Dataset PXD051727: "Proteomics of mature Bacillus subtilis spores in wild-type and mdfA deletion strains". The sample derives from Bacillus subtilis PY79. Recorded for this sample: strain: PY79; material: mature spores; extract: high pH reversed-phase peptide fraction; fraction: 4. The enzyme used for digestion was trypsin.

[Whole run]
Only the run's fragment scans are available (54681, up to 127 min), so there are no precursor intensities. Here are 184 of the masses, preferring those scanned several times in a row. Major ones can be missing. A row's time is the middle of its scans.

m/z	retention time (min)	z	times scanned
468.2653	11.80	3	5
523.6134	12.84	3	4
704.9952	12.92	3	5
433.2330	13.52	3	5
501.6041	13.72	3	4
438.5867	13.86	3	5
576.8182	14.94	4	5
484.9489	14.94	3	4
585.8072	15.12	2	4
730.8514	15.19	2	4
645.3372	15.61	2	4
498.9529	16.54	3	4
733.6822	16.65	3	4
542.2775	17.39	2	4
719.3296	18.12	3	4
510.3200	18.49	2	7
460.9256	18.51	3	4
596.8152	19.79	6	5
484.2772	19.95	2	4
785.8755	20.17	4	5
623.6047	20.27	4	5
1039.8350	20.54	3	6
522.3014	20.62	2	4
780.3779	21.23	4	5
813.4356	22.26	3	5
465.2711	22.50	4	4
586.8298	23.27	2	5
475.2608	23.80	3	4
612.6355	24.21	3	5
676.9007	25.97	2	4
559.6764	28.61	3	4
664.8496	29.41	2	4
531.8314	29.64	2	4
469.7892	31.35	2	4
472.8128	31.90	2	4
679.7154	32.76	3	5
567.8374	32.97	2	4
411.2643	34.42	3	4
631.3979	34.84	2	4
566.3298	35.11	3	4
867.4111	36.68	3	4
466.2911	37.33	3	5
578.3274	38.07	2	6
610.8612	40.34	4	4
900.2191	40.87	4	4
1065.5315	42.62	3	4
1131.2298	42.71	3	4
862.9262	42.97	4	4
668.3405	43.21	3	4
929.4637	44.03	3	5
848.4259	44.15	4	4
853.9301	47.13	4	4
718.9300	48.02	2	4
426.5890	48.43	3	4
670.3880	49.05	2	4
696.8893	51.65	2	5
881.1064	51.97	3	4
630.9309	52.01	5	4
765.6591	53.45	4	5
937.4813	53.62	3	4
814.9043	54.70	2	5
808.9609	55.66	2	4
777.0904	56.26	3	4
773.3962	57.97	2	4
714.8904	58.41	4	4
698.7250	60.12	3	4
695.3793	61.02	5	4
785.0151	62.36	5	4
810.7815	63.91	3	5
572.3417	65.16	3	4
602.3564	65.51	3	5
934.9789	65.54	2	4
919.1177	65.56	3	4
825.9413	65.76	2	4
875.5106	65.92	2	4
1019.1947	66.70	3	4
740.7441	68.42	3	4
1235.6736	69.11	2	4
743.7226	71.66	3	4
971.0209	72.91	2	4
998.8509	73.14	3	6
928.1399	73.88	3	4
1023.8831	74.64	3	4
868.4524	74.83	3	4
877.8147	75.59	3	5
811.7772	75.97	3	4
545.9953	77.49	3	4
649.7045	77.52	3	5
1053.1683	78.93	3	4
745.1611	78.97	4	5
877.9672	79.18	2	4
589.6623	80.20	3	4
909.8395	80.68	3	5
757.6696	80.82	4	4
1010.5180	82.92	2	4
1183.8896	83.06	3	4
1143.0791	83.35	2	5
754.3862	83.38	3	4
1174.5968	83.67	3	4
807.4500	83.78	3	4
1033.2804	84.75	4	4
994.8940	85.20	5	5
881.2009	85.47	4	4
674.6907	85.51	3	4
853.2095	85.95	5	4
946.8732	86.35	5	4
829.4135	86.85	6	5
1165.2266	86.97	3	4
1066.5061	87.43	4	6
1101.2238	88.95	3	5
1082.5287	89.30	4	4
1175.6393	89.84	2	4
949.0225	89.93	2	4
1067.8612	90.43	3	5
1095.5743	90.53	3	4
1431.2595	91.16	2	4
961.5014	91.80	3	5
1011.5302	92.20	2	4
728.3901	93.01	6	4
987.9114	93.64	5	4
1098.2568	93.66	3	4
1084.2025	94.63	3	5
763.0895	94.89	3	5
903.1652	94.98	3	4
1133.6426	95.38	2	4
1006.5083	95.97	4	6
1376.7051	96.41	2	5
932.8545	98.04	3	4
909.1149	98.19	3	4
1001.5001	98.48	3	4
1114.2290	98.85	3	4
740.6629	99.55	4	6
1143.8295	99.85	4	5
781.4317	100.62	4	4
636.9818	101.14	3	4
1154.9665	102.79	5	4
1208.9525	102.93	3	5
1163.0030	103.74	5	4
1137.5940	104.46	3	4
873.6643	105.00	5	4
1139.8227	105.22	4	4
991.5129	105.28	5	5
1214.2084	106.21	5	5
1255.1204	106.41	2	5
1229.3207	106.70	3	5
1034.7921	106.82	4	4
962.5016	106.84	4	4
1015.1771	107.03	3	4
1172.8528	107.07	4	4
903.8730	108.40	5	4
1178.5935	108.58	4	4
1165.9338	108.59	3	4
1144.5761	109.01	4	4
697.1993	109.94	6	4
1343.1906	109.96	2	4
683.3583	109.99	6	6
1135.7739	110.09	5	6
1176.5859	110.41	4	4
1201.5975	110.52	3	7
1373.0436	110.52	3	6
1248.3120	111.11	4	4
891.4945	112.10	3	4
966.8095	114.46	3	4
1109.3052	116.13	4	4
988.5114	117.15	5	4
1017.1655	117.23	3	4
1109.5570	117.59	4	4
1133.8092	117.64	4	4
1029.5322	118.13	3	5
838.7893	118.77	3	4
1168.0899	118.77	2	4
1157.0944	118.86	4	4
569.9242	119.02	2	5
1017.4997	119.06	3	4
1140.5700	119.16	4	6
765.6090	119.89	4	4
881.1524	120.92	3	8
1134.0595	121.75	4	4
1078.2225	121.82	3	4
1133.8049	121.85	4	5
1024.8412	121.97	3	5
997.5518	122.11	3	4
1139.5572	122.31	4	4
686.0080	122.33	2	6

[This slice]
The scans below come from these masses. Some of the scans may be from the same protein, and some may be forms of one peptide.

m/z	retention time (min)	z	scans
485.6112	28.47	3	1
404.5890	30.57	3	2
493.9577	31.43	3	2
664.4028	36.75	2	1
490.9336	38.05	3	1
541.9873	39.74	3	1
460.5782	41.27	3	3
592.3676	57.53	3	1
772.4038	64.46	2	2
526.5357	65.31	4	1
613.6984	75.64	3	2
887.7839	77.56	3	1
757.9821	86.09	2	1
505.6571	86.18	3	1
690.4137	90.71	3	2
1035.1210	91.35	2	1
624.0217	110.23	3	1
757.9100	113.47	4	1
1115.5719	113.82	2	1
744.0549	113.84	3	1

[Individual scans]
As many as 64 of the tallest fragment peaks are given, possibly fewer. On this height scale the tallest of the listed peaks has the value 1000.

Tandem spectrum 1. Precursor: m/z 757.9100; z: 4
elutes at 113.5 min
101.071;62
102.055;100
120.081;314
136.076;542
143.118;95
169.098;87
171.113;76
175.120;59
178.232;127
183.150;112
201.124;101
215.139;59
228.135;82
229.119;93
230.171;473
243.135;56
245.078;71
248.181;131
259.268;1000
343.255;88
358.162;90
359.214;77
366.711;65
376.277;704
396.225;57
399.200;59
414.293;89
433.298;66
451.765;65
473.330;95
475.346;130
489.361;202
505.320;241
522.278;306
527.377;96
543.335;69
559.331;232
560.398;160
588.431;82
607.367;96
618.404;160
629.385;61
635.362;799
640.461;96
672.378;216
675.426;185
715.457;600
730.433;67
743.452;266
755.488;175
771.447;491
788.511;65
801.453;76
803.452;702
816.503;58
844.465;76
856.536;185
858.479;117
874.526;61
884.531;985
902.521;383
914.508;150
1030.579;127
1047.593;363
Top candidate: [+229.1629]-ALEEVIYFASYVVTDPAN[+0.9840]TPLEK[+229.1629]
Confidence: leaning
Competing matches: [+229.1629]-ALEEVIYFASYVVTDPANTPLEK[+229.1629] selected as M+1, doubtful
Deamidation and a 13C precursor both add about 1 Da.
Protein: DNA-directed RNA polymerase subunit beta' (rpoC, P37871)
Fragment annotation (first sequence):
| m/z | ion |
|---|---|
| 102.06 | imm E |
| 120.08 | imm F |
| 136.08 | imm Y |
| 230.17 | tag ion |
| 358.16 | internal EEV |
| 376.28 | y1 |
| 414.29 | b2 |
| 505.32 | y2 |
| 543.34 | b3 |
| 618.40 | y3 |
| 672.38 | b4 |
| 715.46 | y4 |
| 743.45 | a5 |
| 771.45 | b5 |
| 816.50 | y5 |
| 856.54 | a6 |
| 884.53 | b6 |
| 914.51 | y6-NH3 |
| 1047.59 | b7 |

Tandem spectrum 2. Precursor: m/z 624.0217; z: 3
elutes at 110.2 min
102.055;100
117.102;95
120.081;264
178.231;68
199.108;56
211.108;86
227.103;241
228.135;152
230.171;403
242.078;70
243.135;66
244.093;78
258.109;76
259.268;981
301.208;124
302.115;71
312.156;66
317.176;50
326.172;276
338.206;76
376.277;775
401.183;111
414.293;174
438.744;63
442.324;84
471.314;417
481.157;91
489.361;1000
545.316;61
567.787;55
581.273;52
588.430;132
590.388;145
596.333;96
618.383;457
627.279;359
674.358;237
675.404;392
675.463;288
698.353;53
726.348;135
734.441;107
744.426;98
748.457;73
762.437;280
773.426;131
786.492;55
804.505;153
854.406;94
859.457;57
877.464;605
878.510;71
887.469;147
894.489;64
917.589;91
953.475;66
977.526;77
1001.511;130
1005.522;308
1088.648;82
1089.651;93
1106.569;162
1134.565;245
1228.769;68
Top candidate: VQPEVWDVLESVIK[+229.1629]
Confidence: confident
Protein: DNA-directed RNA polymerase subunit beta' (rpoC, P37871)
Fragment annotation:
| m/z | ion |
|---|---|
| 102.06 | imm E |
| 211.11 | b2-NH3 |
| 228.14 | b2 |
| 230.17 | tag ion |
| 326.17 | internal PEV |
| 376.28 | y1 |
| 401.18 | internal VWD |
| 489.36 | y2 |
| 588.43 | y3 |
| 627.28 | internal PEVWD |
| 675.46 | y4 |
| 726.35 | internal PEVWDV |
| 786.49 | y5-H2O |
| 804.51 | y5 |
| 854.41 | b7 |
| 917.59 | y6 |
| 953.48 | b8 |

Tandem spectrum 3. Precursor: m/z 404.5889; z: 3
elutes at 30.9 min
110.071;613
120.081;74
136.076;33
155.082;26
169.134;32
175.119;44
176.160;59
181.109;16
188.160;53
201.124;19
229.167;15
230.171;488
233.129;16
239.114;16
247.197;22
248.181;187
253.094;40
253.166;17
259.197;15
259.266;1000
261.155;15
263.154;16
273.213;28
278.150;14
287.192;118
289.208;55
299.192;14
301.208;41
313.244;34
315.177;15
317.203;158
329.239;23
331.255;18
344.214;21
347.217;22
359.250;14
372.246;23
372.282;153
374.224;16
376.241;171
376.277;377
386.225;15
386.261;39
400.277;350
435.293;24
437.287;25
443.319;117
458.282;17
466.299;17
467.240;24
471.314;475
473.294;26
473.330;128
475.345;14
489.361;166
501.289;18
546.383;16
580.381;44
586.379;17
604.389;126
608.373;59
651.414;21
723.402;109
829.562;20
Top candidate: [+229.1629]-GLAHN[+0.9840]IK[+229.1629]
Confidence: confident
Protein: DNA-directed RNA polymerase subunit beta' (rpoC, P37871)
Fragment annotation:
| m/z | ion |
|---|---|
| 110.07 | imm H |
| 230.17 | tag ion |
| 253.09 | internal HN[+0.9840] |
| 259.20 | a1 |
| 287.19 | b1 |
| 359.25 | y1-NH3 |
| 372.28 | a2 |
| 376.28 | y1 |
| 400.28 | b2 |
| 443.32 | a3 |
| 471.31 | b3 |
| 489.36 | y2 |
| 580.38 | a4 |
| 586.38 | y3-H2O |
| 604.39 | y3 |
| 608.37 | b4 |
| 723.40 | b5 |

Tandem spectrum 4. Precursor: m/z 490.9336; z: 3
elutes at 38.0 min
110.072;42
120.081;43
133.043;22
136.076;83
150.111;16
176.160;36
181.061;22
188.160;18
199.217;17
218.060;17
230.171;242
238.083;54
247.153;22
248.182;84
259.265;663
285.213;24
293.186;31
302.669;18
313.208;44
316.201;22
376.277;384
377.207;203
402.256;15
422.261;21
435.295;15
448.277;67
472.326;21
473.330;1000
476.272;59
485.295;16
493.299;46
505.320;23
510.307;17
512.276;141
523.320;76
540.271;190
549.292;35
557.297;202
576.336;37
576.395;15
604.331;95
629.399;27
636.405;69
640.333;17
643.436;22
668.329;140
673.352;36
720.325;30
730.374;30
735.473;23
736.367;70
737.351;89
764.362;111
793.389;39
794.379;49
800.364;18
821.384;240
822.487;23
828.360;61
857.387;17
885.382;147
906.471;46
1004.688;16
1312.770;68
Top candidate: [+229.1629]-M[+15.9949]YQC[+57.0215]GLPK[+229.1629]
Confidence: confident
Protein: DNA-directed RNA polymerase subunit beta' (rpoC, P37871)
Fragment annotation:
| m/z | ion |
|---|---|
| 133.04 | imm C(cam) |
| 136.08 | imm Y |
| 218.06 | internal C[+57.0215]G |
| 230.17 | tag ion |
| 376.28 | y1 |
| 377.21 | b1 |
| 473.33 | y2 |
| 476.27 | b2-CH4SO |
| 512.28 | a2 |
| 540.27 | b2 |
| 604.33 | b3-CH4SO |
| 640.33 | a3 |
| 643.44 | y4 |
| 668.33 | b3 |
| 764.36 | b4-CH4SO |
| 800.36 | a4 |
| 821.38 | b5-CH4SO |
| 828.36 | b4 |
| 857.39 | a5 |
| 885.38 | b5 |

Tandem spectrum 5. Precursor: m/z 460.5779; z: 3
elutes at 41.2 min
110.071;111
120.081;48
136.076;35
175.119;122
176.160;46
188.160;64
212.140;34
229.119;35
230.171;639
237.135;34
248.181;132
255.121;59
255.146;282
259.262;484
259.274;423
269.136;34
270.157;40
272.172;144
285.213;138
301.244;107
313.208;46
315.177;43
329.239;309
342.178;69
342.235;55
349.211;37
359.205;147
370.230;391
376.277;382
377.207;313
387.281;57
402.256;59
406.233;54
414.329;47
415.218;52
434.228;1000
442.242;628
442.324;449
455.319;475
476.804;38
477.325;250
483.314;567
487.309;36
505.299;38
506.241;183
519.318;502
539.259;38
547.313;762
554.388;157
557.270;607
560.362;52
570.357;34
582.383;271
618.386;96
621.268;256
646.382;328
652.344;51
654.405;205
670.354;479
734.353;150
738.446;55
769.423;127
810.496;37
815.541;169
Top candidate: [+229.1629]-M[+15.9949]GLVLDM[+15.9949]SPR
Confidence: confident
Protein: DNA-directed RNA polymerase subunit beta' (rpoC, P37871)
Fragment annotation:
| m/z | ion |
|---|---|
| 175.12 | y1 |
| 230.17 | tag ion |
| 255.15 | y2-NH3 |
| 272.17 | y2 |
| 342.18 | y3-NH3 |
| 349.21 | a1 |
| 359.21 | y3 |
| 370.23 | b2-CH4SO |
| 377.21 | b1 |
| 406.23 | a2 |
| 434.23 | b2 |
| 442.24 | y4-CH4SO |
| 483.31 | b3-CH4SO |
| 506.24 | y4 |
| 519.32 | a3 |
| 547.31 | b3 |
| 557.27 | y5-CH4SO |
| 582.38 | b4-CH4SO |
| 618.39 | a4 |
| 621.27 | y5 |
| 646.38 | b4 |
| 670.35 | y6-CH4SO |
| 734.35 | y6 |
| 769.42 | y7-CH4SO |
| 810.50 | b6-CH4SO |

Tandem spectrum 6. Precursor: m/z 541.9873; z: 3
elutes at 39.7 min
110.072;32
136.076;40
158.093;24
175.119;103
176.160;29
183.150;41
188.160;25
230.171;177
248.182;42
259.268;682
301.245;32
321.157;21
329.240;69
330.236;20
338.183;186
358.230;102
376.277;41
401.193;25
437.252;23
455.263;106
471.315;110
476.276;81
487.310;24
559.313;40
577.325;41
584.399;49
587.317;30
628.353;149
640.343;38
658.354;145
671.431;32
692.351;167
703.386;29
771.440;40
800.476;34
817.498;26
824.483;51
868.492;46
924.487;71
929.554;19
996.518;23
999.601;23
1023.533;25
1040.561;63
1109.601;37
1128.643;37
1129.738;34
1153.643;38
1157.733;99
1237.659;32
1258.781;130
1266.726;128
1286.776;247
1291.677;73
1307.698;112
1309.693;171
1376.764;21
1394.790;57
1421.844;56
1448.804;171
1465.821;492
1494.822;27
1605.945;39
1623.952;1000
Top candidate: [+229.1629]-QLLSEK[+229.1629]EYR
Confidence: confident
Protein: DNA-directed RNA polymerase subunit beta' (rpoC, P37871)
Fragment annotation:
| m/z | ion |
|---|---|
| 136.08 | imm Y |
| 158.09 | y1-NH3 |
| 175.12 | y1 |
| 230.17 | tag ion |
| 321.16 | y2-NH3 |
| 330.24 | a1 |
| 338.18 | y2 |
| 358.23 | b1 |
| 471.32 | b2 |
| 577.33 | y7^2+ |
| 584.40 | b3 |
| 671.43 | b4 |
| 703.39 | internal SEK[+229.1629]E |
| 800.48 | b5 |
| 824.48 | y4 |
| 1023.53 | y6-NH3 |
| 1040.56 | y6 |
| 1129.74 | a6 |
| 1153.64 | y7 |
| 1157.73 | b6 |
| 1258.78 | a7 |
| 1266.73 | y8 |
| 1286.78 | b7 |
| 1623.95 | parent |

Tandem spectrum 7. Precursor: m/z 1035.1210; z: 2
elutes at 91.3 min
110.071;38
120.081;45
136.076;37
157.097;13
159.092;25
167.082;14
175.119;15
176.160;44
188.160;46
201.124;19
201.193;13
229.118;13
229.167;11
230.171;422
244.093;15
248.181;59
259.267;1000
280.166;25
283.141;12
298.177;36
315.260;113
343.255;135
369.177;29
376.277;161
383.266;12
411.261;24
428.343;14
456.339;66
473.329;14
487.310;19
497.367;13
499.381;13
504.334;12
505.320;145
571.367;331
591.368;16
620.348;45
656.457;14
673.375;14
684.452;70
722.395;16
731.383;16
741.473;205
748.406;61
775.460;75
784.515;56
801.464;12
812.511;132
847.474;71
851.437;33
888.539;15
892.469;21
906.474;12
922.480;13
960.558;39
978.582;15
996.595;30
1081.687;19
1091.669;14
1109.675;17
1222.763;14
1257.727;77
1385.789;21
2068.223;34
Top candidate: [+229.1629]-LLDLGAPSIIVQN[+0.9840]EK[+229.1629]
Confidence: confident
Protein: DNA-directed RNA polymerase subunit beta' (rpoC, P37871)
Fragment annotation:
| m/z | ion |
|---|---|
| 201.12 | internal SI |
| 229.12 | internal LD |
| 230.17 | tag ion |
| 244.09 | internal QN[+0.9840] |
| 280.17 | internal PSI-H2O |
| 298.18 | internal PSI |
| 315.26 | a1 |
| 343.26 | b1 |
| 376.28 | y1 |
| 411.26 | internal PSII |
| 428.34 | a2 |
| 456.34 | b2 |
| 487.31 | y2-H2O |
| 505.32 | y2 |
| 571.37 | b3 |
| 620.35 | y3 |
| 656.46 | a4 |
| 684.45 | b4 |
| 731.38 | y4-NH3 |
| 741.47 | b5 |
| 748.41 | y4 |
| 784.52 | a6 |
| 812.51 | b6 |
| 847.47 | y5 |
| 960.56 | y6 |
| 978.58 | b8-H2O |
| 996.60 | b8 |
| 1081.69 | a9 |
| 1091.67 | b9-H2O |
| 1109.68 | b9 |
| 1222.76 | b10 |
| 1257.73 | y9 |
| 1385.79 | y11 |

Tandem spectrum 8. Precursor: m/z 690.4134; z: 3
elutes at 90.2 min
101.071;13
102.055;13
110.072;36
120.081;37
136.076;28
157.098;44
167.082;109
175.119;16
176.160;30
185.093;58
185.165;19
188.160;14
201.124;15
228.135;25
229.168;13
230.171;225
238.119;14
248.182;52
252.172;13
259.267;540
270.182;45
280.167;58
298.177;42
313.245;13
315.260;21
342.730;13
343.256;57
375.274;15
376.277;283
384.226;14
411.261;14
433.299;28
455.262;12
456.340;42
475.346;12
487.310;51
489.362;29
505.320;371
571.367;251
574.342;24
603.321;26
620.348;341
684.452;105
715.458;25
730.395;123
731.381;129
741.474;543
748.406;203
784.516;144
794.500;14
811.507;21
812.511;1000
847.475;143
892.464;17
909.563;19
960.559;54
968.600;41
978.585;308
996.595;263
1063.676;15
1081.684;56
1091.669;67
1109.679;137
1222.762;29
Same neutral mass as scan 7, in a different charge state. The peaks in common include scan 7's b9, b10, y1, y2, y3, y4, y5 and y6.
Top candidate: [+229.1629]-LLDLGAPSIIVQN[+0.9840]EK[+229.1629]
Confidence: confident
Protein: DNA-directed RNA polymerase subunit beta' (rpoC, P37871)
Fragment annotation:
| m/z | ion |
|---|---|
| 101.07 | imm Q |
| 102.06 | imm E |
| 157.10 | internal PS-CO |
| 167.08 | internal PS-H2O |
| 185.09 | internal PS |
| 201.12 | internal SI |
| 228.14 | internal VQ |
| 230.17 | tag ion |
| 280.17 | internal PSI-H2O |
| 298.18 | internal PSI |
| 315.26 | a1 |
| 343.26 | b1 |
| 376.28 | y1 |
| 411.26 | internal PSII |
| 456.34 | b2 |
| 487.31 | y2-H2O |
| 505.32 | y2 |
| 571.37 | b3 |
| 603.32 | y3-NH3 |
| 620.35 | y3 |
| 684.45 | b4 |
| 730.40 | y4-H2O |
| 731.38 | y4-NH3 |
| 741.47 | b5 |
| 748.41 | y4 |
| 784.52 | a6 |
| 794.50 | b6-H2O |
| 812.51 | b6 |
| 847.48 | y5 |
| 909.56 | b7 |
| 960.56 | y6 |
| 968.60 | a8 |
| 978.59 | b8-H2O |
| 996.60 | b8 |
| 1081.68 | a9 |
| 1091.67 | b9-H2O |
| 1109.68 | b9 |
| 1222.76 | b10 |

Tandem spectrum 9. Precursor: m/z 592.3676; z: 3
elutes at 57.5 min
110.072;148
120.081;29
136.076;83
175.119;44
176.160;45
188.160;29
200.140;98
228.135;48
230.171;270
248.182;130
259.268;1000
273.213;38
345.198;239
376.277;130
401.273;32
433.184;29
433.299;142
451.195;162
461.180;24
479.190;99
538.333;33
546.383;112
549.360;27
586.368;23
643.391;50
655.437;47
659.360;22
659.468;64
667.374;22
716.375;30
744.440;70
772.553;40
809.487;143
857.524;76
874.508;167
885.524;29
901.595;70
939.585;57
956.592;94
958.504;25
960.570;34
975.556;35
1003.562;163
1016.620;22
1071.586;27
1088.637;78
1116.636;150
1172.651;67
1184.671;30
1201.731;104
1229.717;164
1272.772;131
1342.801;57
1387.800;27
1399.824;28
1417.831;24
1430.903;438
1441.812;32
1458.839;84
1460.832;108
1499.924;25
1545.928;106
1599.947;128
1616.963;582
Top candidate: [+229.1629]-QGRFRQNLLGK[+229.1629]
Confidence: tentative
Protein: DNA-directed RNA polymerase subunit beta' (rpoC, P37871), if the peptide is right
Fragment annotation:
| m/z | ion |
|---|---|
| 120.08 | imm F |
| 230.17 | tag ion |
| 376.28 | y1 |
| 433.30 | y2 |
| 546.38 | y3 |
| 586.37 | parent-H2O^3+ |
| 659.47 | y4 |
| 874.51 | b5 |
| 1088.64 | a7 |
| 1116.64 | b7 |
| 1229.72 | b8 |
| 1342.80 | b9 |
| 1399.82 | b10 |
| 1417.83 | y10 |

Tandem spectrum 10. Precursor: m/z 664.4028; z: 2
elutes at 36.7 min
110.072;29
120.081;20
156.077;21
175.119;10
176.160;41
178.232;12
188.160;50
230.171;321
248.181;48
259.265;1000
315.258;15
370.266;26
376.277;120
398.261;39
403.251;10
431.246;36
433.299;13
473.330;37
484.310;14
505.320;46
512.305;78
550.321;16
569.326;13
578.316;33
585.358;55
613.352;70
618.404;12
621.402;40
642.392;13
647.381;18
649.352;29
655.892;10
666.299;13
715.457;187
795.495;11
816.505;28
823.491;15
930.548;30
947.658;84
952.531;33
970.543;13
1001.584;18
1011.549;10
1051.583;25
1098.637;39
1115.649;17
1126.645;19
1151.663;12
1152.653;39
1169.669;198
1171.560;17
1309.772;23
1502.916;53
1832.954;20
Top candidate: [+229.1629]-PANTPLEK[+229.1629]
Confidence: confident
Protein: DNA-directed RNA polymerase subunit beta' (rpoC, P37871)
Fragment annotation:
| m/z | ion |
|---|---|
| 230.17 | tag ion |
| 370.27 | a2 |
| 376.28 | y1 |
| 398.26 | b2 |
| 484.31 | a3 |
| 505.32 | y2 |
| 512.31 | b3 |
| 585.36 | a4 |
| 613.35 | b4 |
| 618.40 | y3 |
| 655.89 | parent-NH3^2+ |
| 715.46 | y4 |
| 795.50 | a6 |
| 816.51 | y5 |
| 823.49 | b6 |
| 930.55 | y6 |
| 952.53 | b7 |
| 1001.58 | y7 |

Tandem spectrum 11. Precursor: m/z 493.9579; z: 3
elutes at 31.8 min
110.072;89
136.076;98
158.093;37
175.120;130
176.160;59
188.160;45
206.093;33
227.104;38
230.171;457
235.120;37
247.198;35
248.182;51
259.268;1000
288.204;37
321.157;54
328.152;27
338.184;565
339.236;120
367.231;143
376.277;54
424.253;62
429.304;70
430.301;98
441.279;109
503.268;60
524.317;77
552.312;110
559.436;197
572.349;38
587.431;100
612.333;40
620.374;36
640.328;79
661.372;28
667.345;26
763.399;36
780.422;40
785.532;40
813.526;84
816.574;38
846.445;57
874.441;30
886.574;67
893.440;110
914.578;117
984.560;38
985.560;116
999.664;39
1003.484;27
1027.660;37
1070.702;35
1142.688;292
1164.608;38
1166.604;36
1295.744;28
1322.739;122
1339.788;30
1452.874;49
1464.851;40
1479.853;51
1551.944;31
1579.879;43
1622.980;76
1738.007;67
Top candidate: [+229.1629]-K[+229.1629]PETIN[+0.9840]YR
Confidence: confident
Protein: DNA-directed RNA polymerase subunit beta' (rpoC, P37871)
Fragment annotation:
| m/z | ion |
|---|---|
| 136.08 | imm Y |
| 158.09 | y1-NH3 |
| 175.12 | y1 |
| 230.17 | tag ion |
| 321.16 | y2-NH3 |
| 328.15 | internal PET |
| 338.18 | y2 |
| 559.44 | a1 |
| 587.43 | b1 |
| 667.35 | y5 |
| 785.53 | a3 |
| 813.53 | b3 |
| 893.44 | y7 |
| 914.58 | b4 |
| 999.66 | a5 |
| 1027.66 | b5 |
| 1142.69 | b6 |

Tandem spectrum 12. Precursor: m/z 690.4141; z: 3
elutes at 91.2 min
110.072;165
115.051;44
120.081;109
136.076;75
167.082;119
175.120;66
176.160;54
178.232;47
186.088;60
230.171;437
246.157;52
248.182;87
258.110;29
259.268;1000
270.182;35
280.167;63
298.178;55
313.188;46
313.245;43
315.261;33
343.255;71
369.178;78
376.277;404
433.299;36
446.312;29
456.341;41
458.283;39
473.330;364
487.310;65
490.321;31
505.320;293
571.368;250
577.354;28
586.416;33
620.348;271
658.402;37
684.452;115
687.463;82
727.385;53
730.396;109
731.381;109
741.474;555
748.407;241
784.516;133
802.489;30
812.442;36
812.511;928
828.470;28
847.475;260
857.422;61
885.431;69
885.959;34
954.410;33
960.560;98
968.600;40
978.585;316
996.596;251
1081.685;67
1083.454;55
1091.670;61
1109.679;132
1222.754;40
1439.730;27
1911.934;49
Same precursor as scan 8. Shared peaks include scan 8's b8, b9, y1, y2, y3, y4, y5 and y6.
Top candidate: [+229.1629]-LLDLGAPSIIVQN[+0.9840]EK[+229.1629]
Confidence: confident
Protein: DNA-directed RNA polymerase subunit beta' (rpoC, P37871)
Fragment annotation:
| m/z | ion |
|---|---|
| 230.17 | tag ion |
| 280.17 | internal PSI-H2O |
| 298.18 | internal PSI |
| 315.26 | a1 |
| 343.26 | b1 |
| 376.28 | y1 |
| 456.34 | b2 |
| 487.31 | y2-H2O |
| 505.32 | y2 |
| 571.37 | b3 |
| 620.35 | y3 |
| 684.45 | b4 |
| 730.40 | y4-H2O |
| 731.38 | y4-NH3 |
| 741.47 | b5 |
| 748.41 | y4 |
| 784.52 | a6 |
| 812.51 | b6 |
| 847.48 | y5 |
| 960.56 | y6 |
| 968.60 | a8 |
| 978.59 | b8-H2O |
| 996.60 | b8 |
| 1081.69 | a9 |
| 1091.67 | b9-H2O |
| 1109.68 | b9 |

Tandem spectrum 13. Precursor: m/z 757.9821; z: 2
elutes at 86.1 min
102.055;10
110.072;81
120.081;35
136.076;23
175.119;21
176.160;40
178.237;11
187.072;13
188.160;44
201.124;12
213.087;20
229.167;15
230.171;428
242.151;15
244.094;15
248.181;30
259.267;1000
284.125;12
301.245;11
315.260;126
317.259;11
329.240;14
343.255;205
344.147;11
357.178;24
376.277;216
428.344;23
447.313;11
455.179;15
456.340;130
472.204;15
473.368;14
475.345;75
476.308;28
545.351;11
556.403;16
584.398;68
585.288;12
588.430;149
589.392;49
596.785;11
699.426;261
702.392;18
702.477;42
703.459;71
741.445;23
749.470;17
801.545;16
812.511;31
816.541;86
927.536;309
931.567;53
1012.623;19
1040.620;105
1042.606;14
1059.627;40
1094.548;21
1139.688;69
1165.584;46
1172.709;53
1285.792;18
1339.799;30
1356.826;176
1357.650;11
Top candidate: [+229.1629]-LLQDIDLVK[+229.1629]
Confidence: confident
Protein: DNA-directed RNA polymerase subunit beta' (rpoC, P37871)
Fragment annotation:
| m/z | ion |
|---|---|
| 230.17 | tag ion |
| 242.15 | internal LQ |
| 244.09 | internal QD |
| 315.26 | a1 |
| 343.26 | b1 |
| 344.15 | internal DID |
| 357.18 | internal LQD |
| 376.28 | y1 |
| 428.34 | a2 |
| 456.34 | b2 |
| 472.20 | internal QDID |
| 475.35 | y2 |
| 556.40 | a3 |
| 584.40 | b3 |
| 588.43 | y3 |
| 699.43 | b4 |
| 703.46 | y4 |
| 749.47 | parent-NH3^2+ |
| 812.51 | b5 |
| 816.54 | y5 |
| 927.54 | b6 |
| 931.57 | y6 |
| 1012.62 | a7 |
| 1040.62 | b7 |
| 1042.61 | y7-NH3 |
| 1059.63 | y7 |
| 1139.69 | b8 |
| 1172.71 | y8 |

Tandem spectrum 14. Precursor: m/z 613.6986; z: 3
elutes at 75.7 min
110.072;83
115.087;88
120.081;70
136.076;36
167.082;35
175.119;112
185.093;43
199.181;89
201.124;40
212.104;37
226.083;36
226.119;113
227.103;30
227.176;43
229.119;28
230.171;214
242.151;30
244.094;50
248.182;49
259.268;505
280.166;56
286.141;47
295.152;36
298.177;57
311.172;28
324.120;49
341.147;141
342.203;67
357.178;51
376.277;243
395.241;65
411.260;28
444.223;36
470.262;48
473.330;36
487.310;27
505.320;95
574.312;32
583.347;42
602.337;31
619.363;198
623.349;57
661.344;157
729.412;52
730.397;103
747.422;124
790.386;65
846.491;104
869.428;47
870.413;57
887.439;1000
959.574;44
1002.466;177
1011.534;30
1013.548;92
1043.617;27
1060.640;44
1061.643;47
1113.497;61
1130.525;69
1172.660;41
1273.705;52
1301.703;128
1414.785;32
Top candidate: LLDLGAPSIIVQNEK[+229.1629]
Confidence: confident
Protein: DNA-directed RNA polymerase subunit beta' (rpoC, P37871)
Fragment annotation:
| m/z | ion |
|---|---|
| 199.18 | a2 |
| 226.12 | internal GAP |
| 227.18 | b2 |
| 230.17 | tag ion |
| 242.15 | internal LGA |
| 280.17 | internal PSI-H2O |
| 286.14 | internal DLG |
| 298.18 | internal PSI |
| 342.20 | b3 |
| 357.18 | internal DLGA |
| 376.28 | y1 |
| 411.26 | internal PSII |
| 487.31 | y2-H2O |
| 505.32 | y2 |
| 583.35 | b6 |
| 602.34 | y3-NH3 |
| 619.36 | y3 |
| 729.41 | y4-H2O |
| 730.40 | y4-NH3 |
| 747.42 | y4 |
| 846.49 | y5 |
| 959.57 | y6 |

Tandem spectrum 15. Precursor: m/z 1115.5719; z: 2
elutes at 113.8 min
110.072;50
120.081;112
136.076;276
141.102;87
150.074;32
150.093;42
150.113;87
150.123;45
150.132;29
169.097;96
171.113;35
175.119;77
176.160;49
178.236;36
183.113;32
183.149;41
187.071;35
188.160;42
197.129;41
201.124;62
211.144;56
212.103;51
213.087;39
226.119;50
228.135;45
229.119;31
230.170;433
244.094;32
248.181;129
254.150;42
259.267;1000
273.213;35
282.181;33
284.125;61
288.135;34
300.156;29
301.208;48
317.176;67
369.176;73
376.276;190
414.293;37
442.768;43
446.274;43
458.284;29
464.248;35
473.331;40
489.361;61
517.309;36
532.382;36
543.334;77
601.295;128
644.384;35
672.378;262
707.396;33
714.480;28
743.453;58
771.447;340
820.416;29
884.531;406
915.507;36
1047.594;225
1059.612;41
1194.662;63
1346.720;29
Top candidate: [+229.1629]-ALEEVIYFASYVVTDPAN
Confidence: leaning
Protein: DNA-directed RNA polymerase subunit beta' (rpoC, P37871), if the peptide is right
Fragment annotation:
| m/z | ion |
|---|---|
| 120.08 | imm F |
| 136.08 | imm Y |
| 187.07 | y2-NH3 |
| 230.17 | tag ion |
| 273.21 | a1 |
| 284.13 | y3-NH3 |
| 301.21 | b1 |
| 414.29 | b2 |
| 543.33 | b3 |
| 644.38 | a4 |
| 672.38 | b4 |
| 743.45 | a5 |
| 771.45 | b5 |
| 884.53 | b6 |
| 1047.59 | b7 |
| 1194.66 | b8 |

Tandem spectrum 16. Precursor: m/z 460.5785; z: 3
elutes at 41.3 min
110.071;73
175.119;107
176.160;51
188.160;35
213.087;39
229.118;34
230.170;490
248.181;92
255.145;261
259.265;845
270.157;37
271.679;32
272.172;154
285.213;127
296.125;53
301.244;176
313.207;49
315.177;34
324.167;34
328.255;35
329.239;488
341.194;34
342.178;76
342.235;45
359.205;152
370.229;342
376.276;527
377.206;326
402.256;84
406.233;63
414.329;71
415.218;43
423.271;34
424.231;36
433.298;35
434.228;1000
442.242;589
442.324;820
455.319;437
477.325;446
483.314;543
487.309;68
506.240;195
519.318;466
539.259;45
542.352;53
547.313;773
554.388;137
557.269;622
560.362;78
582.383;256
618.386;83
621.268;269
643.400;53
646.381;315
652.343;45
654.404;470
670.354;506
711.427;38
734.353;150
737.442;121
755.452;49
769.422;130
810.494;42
The same precursor as scan 5 and at about the same time. Shared peaks include that scan's b3, b4, y1, y2, y3, y4, y5 and y6.
Top candidate: [+229.1629]-M[+15.9949]GLVLDM[+15.9949]SPR
Confidence: confident
Protein: DNA-directed RNA polymerase subunit beta' (rpoC, P37871)
Fragment annotation:
| m/z | ion |
|---|---|
| 175.12 | y1 |
| 230.17 | tag ion |
| 255.15 | y2-NH3 |
| 272.17 | y2 |
| 341.19 | y3-H2O |
| 342.18 | y3-NH3 |
| 359.21 | y3 |
| 370.23 | b2-CH4SO |
| 377.21 | b1 |
| 406.23 | a2 |
| 434.23 | b2 |
| 442.24 | y4-CH4SO |
| 483.31 | b3-CH4SO |
| 506.24 | y4 |
| 519.32 | a3 |
| 547.31 | b3 |
| 557.27 | y5-CH4SO |
| 582.38 | b4-CH4SO |
| 618.39 | a4 |
| 621.27 | y5 |
| 646.38 | b4 |
| 670.35 | y6-CH4SO |
| 734.35 | y6 |
| 769.42 | y7-CH4SO |
| 810.49 | b6-CH4SO |

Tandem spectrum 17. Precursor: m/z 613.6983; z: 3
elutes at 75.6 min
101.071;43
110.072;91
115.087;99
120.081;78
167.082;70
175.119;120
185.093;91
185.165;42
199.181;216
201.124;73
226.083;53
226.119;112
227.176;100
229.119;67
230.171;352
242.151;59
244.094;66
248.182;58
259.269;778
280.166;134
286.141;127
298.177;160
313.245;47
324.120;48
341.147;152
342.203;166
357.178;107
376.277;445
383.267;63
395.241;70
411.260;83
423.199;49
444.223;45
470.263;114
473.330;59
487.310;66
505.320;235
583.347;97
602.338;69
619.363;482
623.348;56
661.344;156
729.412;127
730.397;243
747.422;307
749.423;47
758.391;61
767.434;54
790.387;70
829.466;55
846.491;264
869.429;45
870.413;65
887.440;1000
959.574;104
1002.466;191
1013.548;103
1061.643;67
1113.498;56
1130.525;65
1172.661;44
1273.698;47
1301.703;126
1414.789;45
The same precursor as scan 14 and at about the same time. Shared peaks include scan 14's b3, b6, y1, y2, y3, y4, y5 and y6.
Top candidate: LLDLGAPSIIVQNEK[+229.1629]
Confidence: confident
Protein: DNA-directed RNA polymerase subunit beta' (rpoC, P37871)
Fragment annotation:
| m/z | ion |
|---|---|
| 101.07 | imm Q |
| 199.18 | a2 |
| 226.12 | internal GAP |
| 227.18 | b2 |
| 230.17 | tag ion |
| 242.15 | internal LGA |
| 280.17 | internal PSI-H2O |
| 286.14 | internal DLG |
| 298.18 | internal PSI |
| 342.20 | b3 |
| 357.18 | internal DLGA |
| 376.28 | y1 |
| 411.26 | internal PSII |
| 487.31 | y2-H2O |
| 505.32 | y2 |
| 583.35 | b6 |
| 602.34 | y3-NH3 |
| 619.36 | y3 |
| 729.41 | y4-H2O |
| 730.40 | y4-NH3 |
| 747.42 | y4 |
| 749.42 | b8-H2O |
| 767.43 | b8 |
| 829.47 | y5-NH3 |
| 846.49 | y5 |
| 959.57 | y6 |

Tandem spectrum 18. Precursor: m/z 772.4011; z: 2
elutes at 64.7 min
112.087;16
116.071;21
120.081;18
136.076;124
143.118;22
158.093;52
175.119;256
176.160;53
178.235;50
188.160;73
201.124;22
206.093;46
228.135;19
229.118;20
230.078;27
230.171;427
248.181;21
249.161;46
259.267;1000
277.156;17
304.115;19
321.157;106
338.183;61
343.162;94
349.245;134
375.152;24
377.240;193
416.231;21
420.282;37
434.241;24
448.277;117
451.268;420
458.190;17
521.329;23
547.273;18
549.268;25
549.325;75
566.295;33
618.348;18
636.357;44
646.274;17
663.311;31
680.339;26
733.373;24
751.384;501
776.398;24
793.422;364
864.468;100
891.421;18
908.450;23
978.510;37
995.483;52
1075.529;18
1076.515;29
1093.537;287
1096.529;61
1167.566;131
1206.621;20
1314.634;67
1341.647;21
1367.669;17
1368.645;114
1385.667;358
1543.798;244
Top candidate: [+229.1629]-FATSDLNDLYR
Confidence: confident
Protein: DNA-directed RNA polymerase subunit beta' (rpoC, P37871)
Fragment annotation:
| m/z | ion |
|---|---|
| 112.09 | imm R-NH3 |
| 120.08 | imm F |
| 136.08 | imm Y |
| 158.09 | y1-NH3 |
| 175.12 | y1 |
| 201.12 | internal DL-CO |
| 228.14 | internal LN |
| 229.12 | internal DL |
| 230.08 | internal ND |
| 230.17 | tag ion |
| 249.16 | internal LY-CO |
| 277.16 | internal LY |
| 304.12 | internal TSD |
| 321.16 | y2-NH3 |
| 338.18 | y2 |
| 343.16 | internal DLN |
| 349.25 | a1 |
| 375.15 | internal ATSD |
| 377.24 | b1 |
| 420.28 | a2 |
| 434.24 | y3-NH3 |
| 448.28 | b2 |
| 451.27 | y3 |
| 458.19 | internal DLND |
| 521.33 | a3 |
| 549.27 | y4-NH3 |
| 549.33 | b3 |
| 566.30 | y4 |
| 618.35 | b4-H2O |
| 636.36 | b4 |
| 663.31 | y5-NH3 |
| 680.34 | y5 |
| 733.37 | b5-H2O |
| 751.38 | b5 |
| 776.40 | y6-NH3 |
| 793.42 | y6 |
| 864.47 | b6 |
| 891.42 | y7-NH3 |
| 908.45 | y7 |
| 978.51 | b7 |
| 995.48 | y8 |
| 1075.53 | b8-H2O |
| 1076.52 | b8-NH3 |
| 1093.54 | b8 |
| 1096.53 | y9 |
| 1167.57 | y10 |
| 1206.62 | b9 |
| 1543.80 | parent |

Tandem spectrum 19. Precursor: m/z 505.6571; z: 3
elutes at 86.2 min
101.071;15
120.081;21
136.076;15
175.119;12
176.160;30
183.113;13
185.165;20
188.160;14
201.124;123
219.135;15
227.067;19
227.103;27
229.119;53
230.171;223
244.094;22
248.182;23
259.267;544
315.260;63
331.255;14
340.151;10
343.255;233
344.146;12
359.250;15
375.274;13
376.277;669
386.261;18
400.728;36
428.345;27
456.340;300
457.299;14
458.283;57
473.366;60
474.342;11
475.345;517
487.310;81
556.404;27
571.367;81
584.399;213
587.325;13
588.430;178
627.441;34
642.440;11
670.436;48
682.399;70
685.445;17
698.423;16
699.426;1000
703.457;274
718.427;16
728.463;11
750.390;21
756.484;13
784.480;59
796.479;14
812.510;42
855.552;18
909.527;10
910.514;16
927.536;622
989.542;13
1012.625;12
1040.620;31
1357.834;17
The same neutral mass as scan 13, in a different charge state and at about the same time. The peaks in common include scan 13's b4, b5, b6, b7, y1, y2, y3 and y4.
Top candidate: [+229.1629]-LLQDIDLVK[+229.1629]
Confidence: confident
Protein: DNA-directed RNA polymerase subunit beta' (rpoC, P37871)
Fragment annotation:
| m/z | ion |
|---|---|
| 101.07 | imm Q |
| 201.12 | internal DI-CO |
| 229.12 | internal DI |
| 230.17 | tag ion |
| 244.09 | internal QD |
| 315.26 | a1 |
| 343.26 | b1 |
| 344.15 | internal DID |
| 359.25 | y1-NH3 |
| 376.28 | y1 |
| 428.35 | a2 |
| 456.34 | b2 |
| 475.35 | y2 |
| 556.40 | a3 |
| 584.40 | b3 |
| 588.43 | y3 |
| 682.40 | b4-NH3 |
| 685.45 | y4-H2O |
| 699.43 | b4 |
| 703.46 | y4 |
| 812.51 | b5 |
| 909.53 | b6-H2O |
| 910.51 | b6-NH3 |
| 927.54 | b6 |
| 1012.63 | a7 |
| 1040.62 | b7 |

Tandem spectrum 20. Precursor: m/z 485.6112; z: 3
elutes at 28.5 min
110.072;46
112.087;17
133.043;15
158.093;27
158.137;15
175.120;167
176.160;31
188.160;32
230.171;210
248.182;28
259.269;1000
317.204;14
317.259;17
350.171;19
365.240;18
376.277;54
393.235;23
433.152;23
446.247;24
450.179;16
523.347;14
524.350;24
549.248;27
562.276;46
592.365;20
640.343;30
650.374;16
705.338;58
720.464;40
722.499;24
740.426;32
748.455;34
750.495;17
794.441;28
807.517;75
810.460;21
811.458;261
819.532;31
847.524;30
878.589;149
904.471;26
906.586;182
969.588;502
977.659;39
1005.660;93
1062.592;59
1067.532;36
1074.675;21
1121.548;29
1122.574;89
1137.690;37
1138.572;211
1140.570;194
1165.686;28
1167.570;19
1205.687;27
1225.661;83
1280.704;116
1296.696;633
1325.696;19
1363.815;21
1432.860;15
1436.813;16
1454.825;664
Top candidate: [+229.1629]-YK[+229.1629]GVVC[+57.0215]DR
Confidence: confident
Protein: DNA-directed RNA polymerase subunit beta' (rpoC, P37871)
Fragment annotation:
| m/z | ion |
|---|---|
| 112.09 | imm R-NH3 |
| 133.04 | imm C(cam) |
| 158.09 | y1-NH3 |
| 175.12 | y1 |
| 230.17 | tag ion |
| 365.24 | a1 |
| 393.24 | b1 |
| 433.15 | y3-NH3 |
| 450.18 | y3 |
| 549.25 | y4 |
| 705.34 | y6 |
| 722.50 | a2 |
| 750.50 | b2 |
| 807.52 | b3 |
| 878.59 | a4 |
| 906.59 | b4 |
| 977.66 | a5 |
| 1005.66 | b5 |
| 1062.59 | y7 |
| 1137.69 | a6 |
| 1165.69 | b6 |
| 1280.70 | b7 |
| 1454.83 | parent |

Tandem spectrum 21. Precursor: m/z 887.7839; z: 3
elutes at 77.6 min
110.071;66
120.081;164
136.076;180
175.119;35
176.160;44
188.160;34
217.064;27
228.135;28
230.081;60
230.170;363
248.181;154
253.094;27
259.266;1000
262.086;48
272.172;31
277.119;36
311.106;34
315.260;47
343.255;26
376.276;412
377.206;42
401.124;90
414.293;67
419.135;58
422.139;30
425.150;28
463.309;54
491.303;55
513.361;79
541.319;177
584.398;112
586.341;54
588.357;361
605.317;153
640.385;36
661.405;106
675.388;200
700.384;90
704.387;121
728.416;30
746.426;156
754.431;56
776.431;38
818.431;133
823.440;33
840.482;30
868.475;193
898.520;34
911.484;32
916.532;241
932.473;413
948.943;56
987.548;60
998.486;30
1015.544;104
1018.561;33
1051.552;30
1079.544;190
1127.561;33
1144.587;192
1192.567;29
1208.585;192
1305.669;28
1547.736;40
Top candidate: [+229.1629]-M[+15.9949]LDVNNFEYM[+15.9949]NIGLASPDK[+229.1629]
Confidence: confident
Protein: DNA-directed RNA polymerase subunit beta' (rpoC, P37871)
Fragment annotation:
| m/z | ion |
|---|---|
| 120.08 | imm F |
| 136.08 | imm Y |
| 228.14 | internal NI |
| 230.17 | tag ion |
| 262.09 | internal M[+15.9949]N |
| 277.12 | internal FE |
| 311.11 | internal YM[+15.9949] |
| 376.28 | y1 |
| 377.21 | b1 |
| 425.15 | internal YM[+15.9949]N |
| 491.30 | y2 |
| 541.32 | b3-CH4SO |
| 588.36 | y3 |
| 605.32 | b3 |
| 640.39 | b4-CH4SO |
| 675.39 | y4 |
| 704.39 | b4 |
| 728.42 | y5-H2O |
| 746.43 | y5 |
| 754.43 | b5-CH4SO |
| 818.43 | b5 |
| 868.48 | b6-CH4SO |
| 898.52 | y7-H2O |
| 916.53 | y7 |
| 932.47 | b6 |
| 1015.54 | b7-CH4SO |
| 1051.55 | a7 |
| 1079.54 | b7 |
| 1144.59 | b8-CH4SO |
| 1208.59 | b8 |

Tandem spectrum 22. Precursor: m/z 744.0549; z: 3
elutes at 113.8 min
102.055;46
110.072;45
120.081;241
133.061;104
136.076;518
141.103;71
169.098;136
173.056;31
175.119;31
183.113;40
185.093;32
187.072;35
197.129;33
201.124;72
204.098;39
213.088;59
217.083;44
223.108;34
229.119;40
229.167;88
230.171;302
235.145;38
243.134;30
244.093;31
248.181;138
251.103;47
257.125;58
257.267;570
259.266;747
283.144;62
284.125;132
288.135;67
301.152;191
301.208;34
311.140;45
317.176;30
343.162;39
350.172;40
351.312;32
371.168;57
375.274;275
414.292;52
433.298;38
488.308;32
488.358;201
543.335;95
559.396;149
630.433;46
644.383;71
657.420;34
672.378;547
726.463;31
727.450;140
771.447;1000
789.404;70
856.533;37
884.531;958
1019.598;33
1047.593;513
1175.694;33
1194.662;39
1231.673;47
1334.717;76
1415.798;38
Top candidate: [+229.1629]-ALEEVIYFASYVVTDPAN
Confidence: confident
Protein: DNA-directed RNA polymerase subunit beta' (rpoC, P37871)
Fragment annotation:
| m/z | ion |
|---|---|
| 102.06 | imm E |
| 120.08 | imm F |
| 133.06 | y1 |
| 136.08 | imm Y |
| 141.10 | internal PA-CO |
| 169.10 | internal PA |
| 183.11 | internal VT-H2O |
| 185.09 | internal DP-CO |
| 187.07 | y2-NH3 |
| 201.12 | internal VT |
| 204.10 | y2 |
| 213.09 | internal DP |
| 217.08 | internal TD |
| 223.11 | internal SY-CO |
| 229.12 | internal EV |
| 230.17 | tag ion |
| 243.13 | internal LE |
| 251.10 | internal SY |
| 283.14 | internal YF-CO |
| 284.13 | y3-NH3 |
| 301.15 | y3 |
| 301.21 | b1 |
| 311.14 | internal YF |
| 350.17 | internal SYV |
| 414.29 | b2 |
| 543.34 | b3 |
| 644.38 | a4 |
| 672.38 | b4 |
| 771.45 | b5 |
| 856.53 | a6 |
| 884.53 | b6 |
| 1019.60 | a7 |
| 1047.59 | b7 |
| 1194.66 | b8 |
| 1334.72 | b10-H2O |

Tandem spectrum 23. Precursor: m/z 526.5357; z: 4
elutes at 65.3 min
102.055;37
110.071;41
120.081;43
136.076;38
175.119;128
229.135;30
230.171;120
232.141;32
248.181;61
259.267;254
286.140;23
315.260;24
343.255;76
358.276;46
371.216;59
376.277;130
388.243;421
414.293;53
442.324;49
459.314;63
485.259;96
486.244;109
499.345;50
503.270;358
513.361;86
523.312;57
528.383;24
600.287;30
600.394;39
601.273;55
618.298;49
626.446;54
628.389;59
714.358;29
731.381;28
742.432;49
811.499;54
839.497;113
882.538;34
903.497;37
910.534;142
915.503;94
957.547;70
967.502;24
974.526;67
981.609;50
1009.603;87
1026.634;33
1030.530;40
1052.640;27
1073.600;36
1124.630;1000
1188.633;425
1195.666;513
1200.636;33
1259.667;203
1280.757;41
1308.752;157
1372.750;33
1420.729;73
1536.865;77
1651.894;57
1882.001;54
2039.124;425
Top candidate: [+229.1629]-RM[+15.9949]LQEAVDALIDN[+0.9840]GRR
Confidence: confident
Protein: DNA-directed RNA polymerase subunit beta' (rpoC, P37871)
Fragment annotation:
| m/z | ion |
|---|---|
| 102.06 | imm E |
| 175.12 | y1 |
| 230.17 | tag ion |
| 286.14 | internal AVD |
| 358.28 | a1 |
| 371.22 | y3-NH3 |
| 388.24 | y3 |
| 485.26 | y4-H2O |
| 486.24 | y4-NH3 |
| 503.27 | y4 |
| 600.29 | y5-H2O |
| 601.27 | y5-NH3 |
| 618.30 | y5 |
| 714.36 | y6-NH3 |
| 731.38 | y6 |
| 839.50 | b5-CH4SO |
| 903.50 | b5 |
| 910.53 | b6-CH4SO |
| 915.50 | y8 |
| 974.53 | b6 |
| 1009.60 | b7-CH4SO |
| 1030.53 | y9 |
| 1073.60 | b7 |
| 1124.63 | b8-CH4SO |
| 1188.63 | b8 |
| 1195.67 | b9-CH4SO |
| 1200.64 | y11 |
| 1259.67 | b9 |
| 1308.75 | b10-CH4SO |
| 1372.75 | b10 |
| 1536.87 | b12-CH4SO |
| 1651.89 | b13-CH4SO |

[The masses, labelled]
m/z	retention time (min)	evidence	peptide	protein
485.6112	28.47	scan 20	[+229.1629]-YK[+229.1629]GVVC[+57.0215]DR	rpoC
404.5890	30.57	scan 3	[+229.1629]-GLAHN[+0.9840]IK[+229.1629]	rpoC
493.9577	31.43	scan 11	[+229.1629]-K[+229.1629]PETIN[+0.9840]YR	rpoC
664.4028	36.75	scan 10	[+229.1629]-PANTPLEK[+229.1629]	rpoC
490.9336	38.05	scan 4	[+229.1629]-M[+15.9949]YQC[+57.0215]GLPK[+229.1629]	rpoC
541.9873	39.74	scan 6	[+229.1629]-QLLSEK[+229.1629]EYR	rpoC
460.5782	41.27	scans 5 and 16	[+229.1629]-M[+15.9949]GLVLDM[+15.9949]SPR	rpoC
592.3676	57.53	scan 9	[+229.1629]-QGRFRQNLLGK[+229.1629] (uncertain)	rpoC, if the peptide is right
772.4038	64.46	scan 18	[+229.1629]-FATSDLNDLYR	rpoC
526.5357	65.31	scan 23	[+229.1629]-RM[+15.9949]LQEAVDALIDN[+0.9840]GRR	rpoC
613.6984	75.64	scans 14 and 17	LLDLGAPSIIVQNEK[+229.1629]	rpoC
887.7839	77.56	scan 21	[+229.1629]-M[+15.9949]LDVNNFEYM[+15.9949]NIGLASPDK[+229.1629]	rpoC
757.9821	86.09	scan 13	[+229.1629]-LLQDIDLVK[+229.1629]	rpoC
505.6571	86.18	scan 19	[+229.1629]-LLQDIDLVK[+229.1629]	rpoC
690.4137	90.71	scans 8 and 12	[+229.1629]-LLDLGAPSIIVQN[+0.9840]EK[+229.1629]	rpoC
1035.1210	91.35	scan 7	[+229.1629]-LLDLGAPSIIVQN[+0.9840]EK[+229.1629]	rpoC
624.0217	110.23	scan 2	VQPEVWDVLESVIK[+229.1629]	rpoC
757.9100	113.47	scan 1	[+229.1629]-ALEEVIYFASYVVTDPAN[+0.9840]TPLEK[+229.1629] (uncertain)	rpoC
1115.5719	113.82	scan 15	[+229.1629]-ALEEVIYFASYVVTDPAN (uncertain)	rpoC, if the peptide is right
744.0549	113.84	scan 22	[+229.1629]-ALEEVIYFASYVVTDPAN	rpoC

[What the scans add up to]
- Scans 1, 2, 3, 4, 5, 6, 7, 8, 10, 11, 12, 13, 14, 16, 17, 18, 19, 20, 21, 22 and 23: 15 peptides of DNA-directed RNA polymerase subunit beta' (rpoC, P37871). These scans cover residues 1-19, 30-37, 70-77, 114-146, 148-156, 178-186, 249-259, 271-301, 352-359, 378-384 and 393-406 of its 1199 residues. Scans 9 and 15 may belong here too.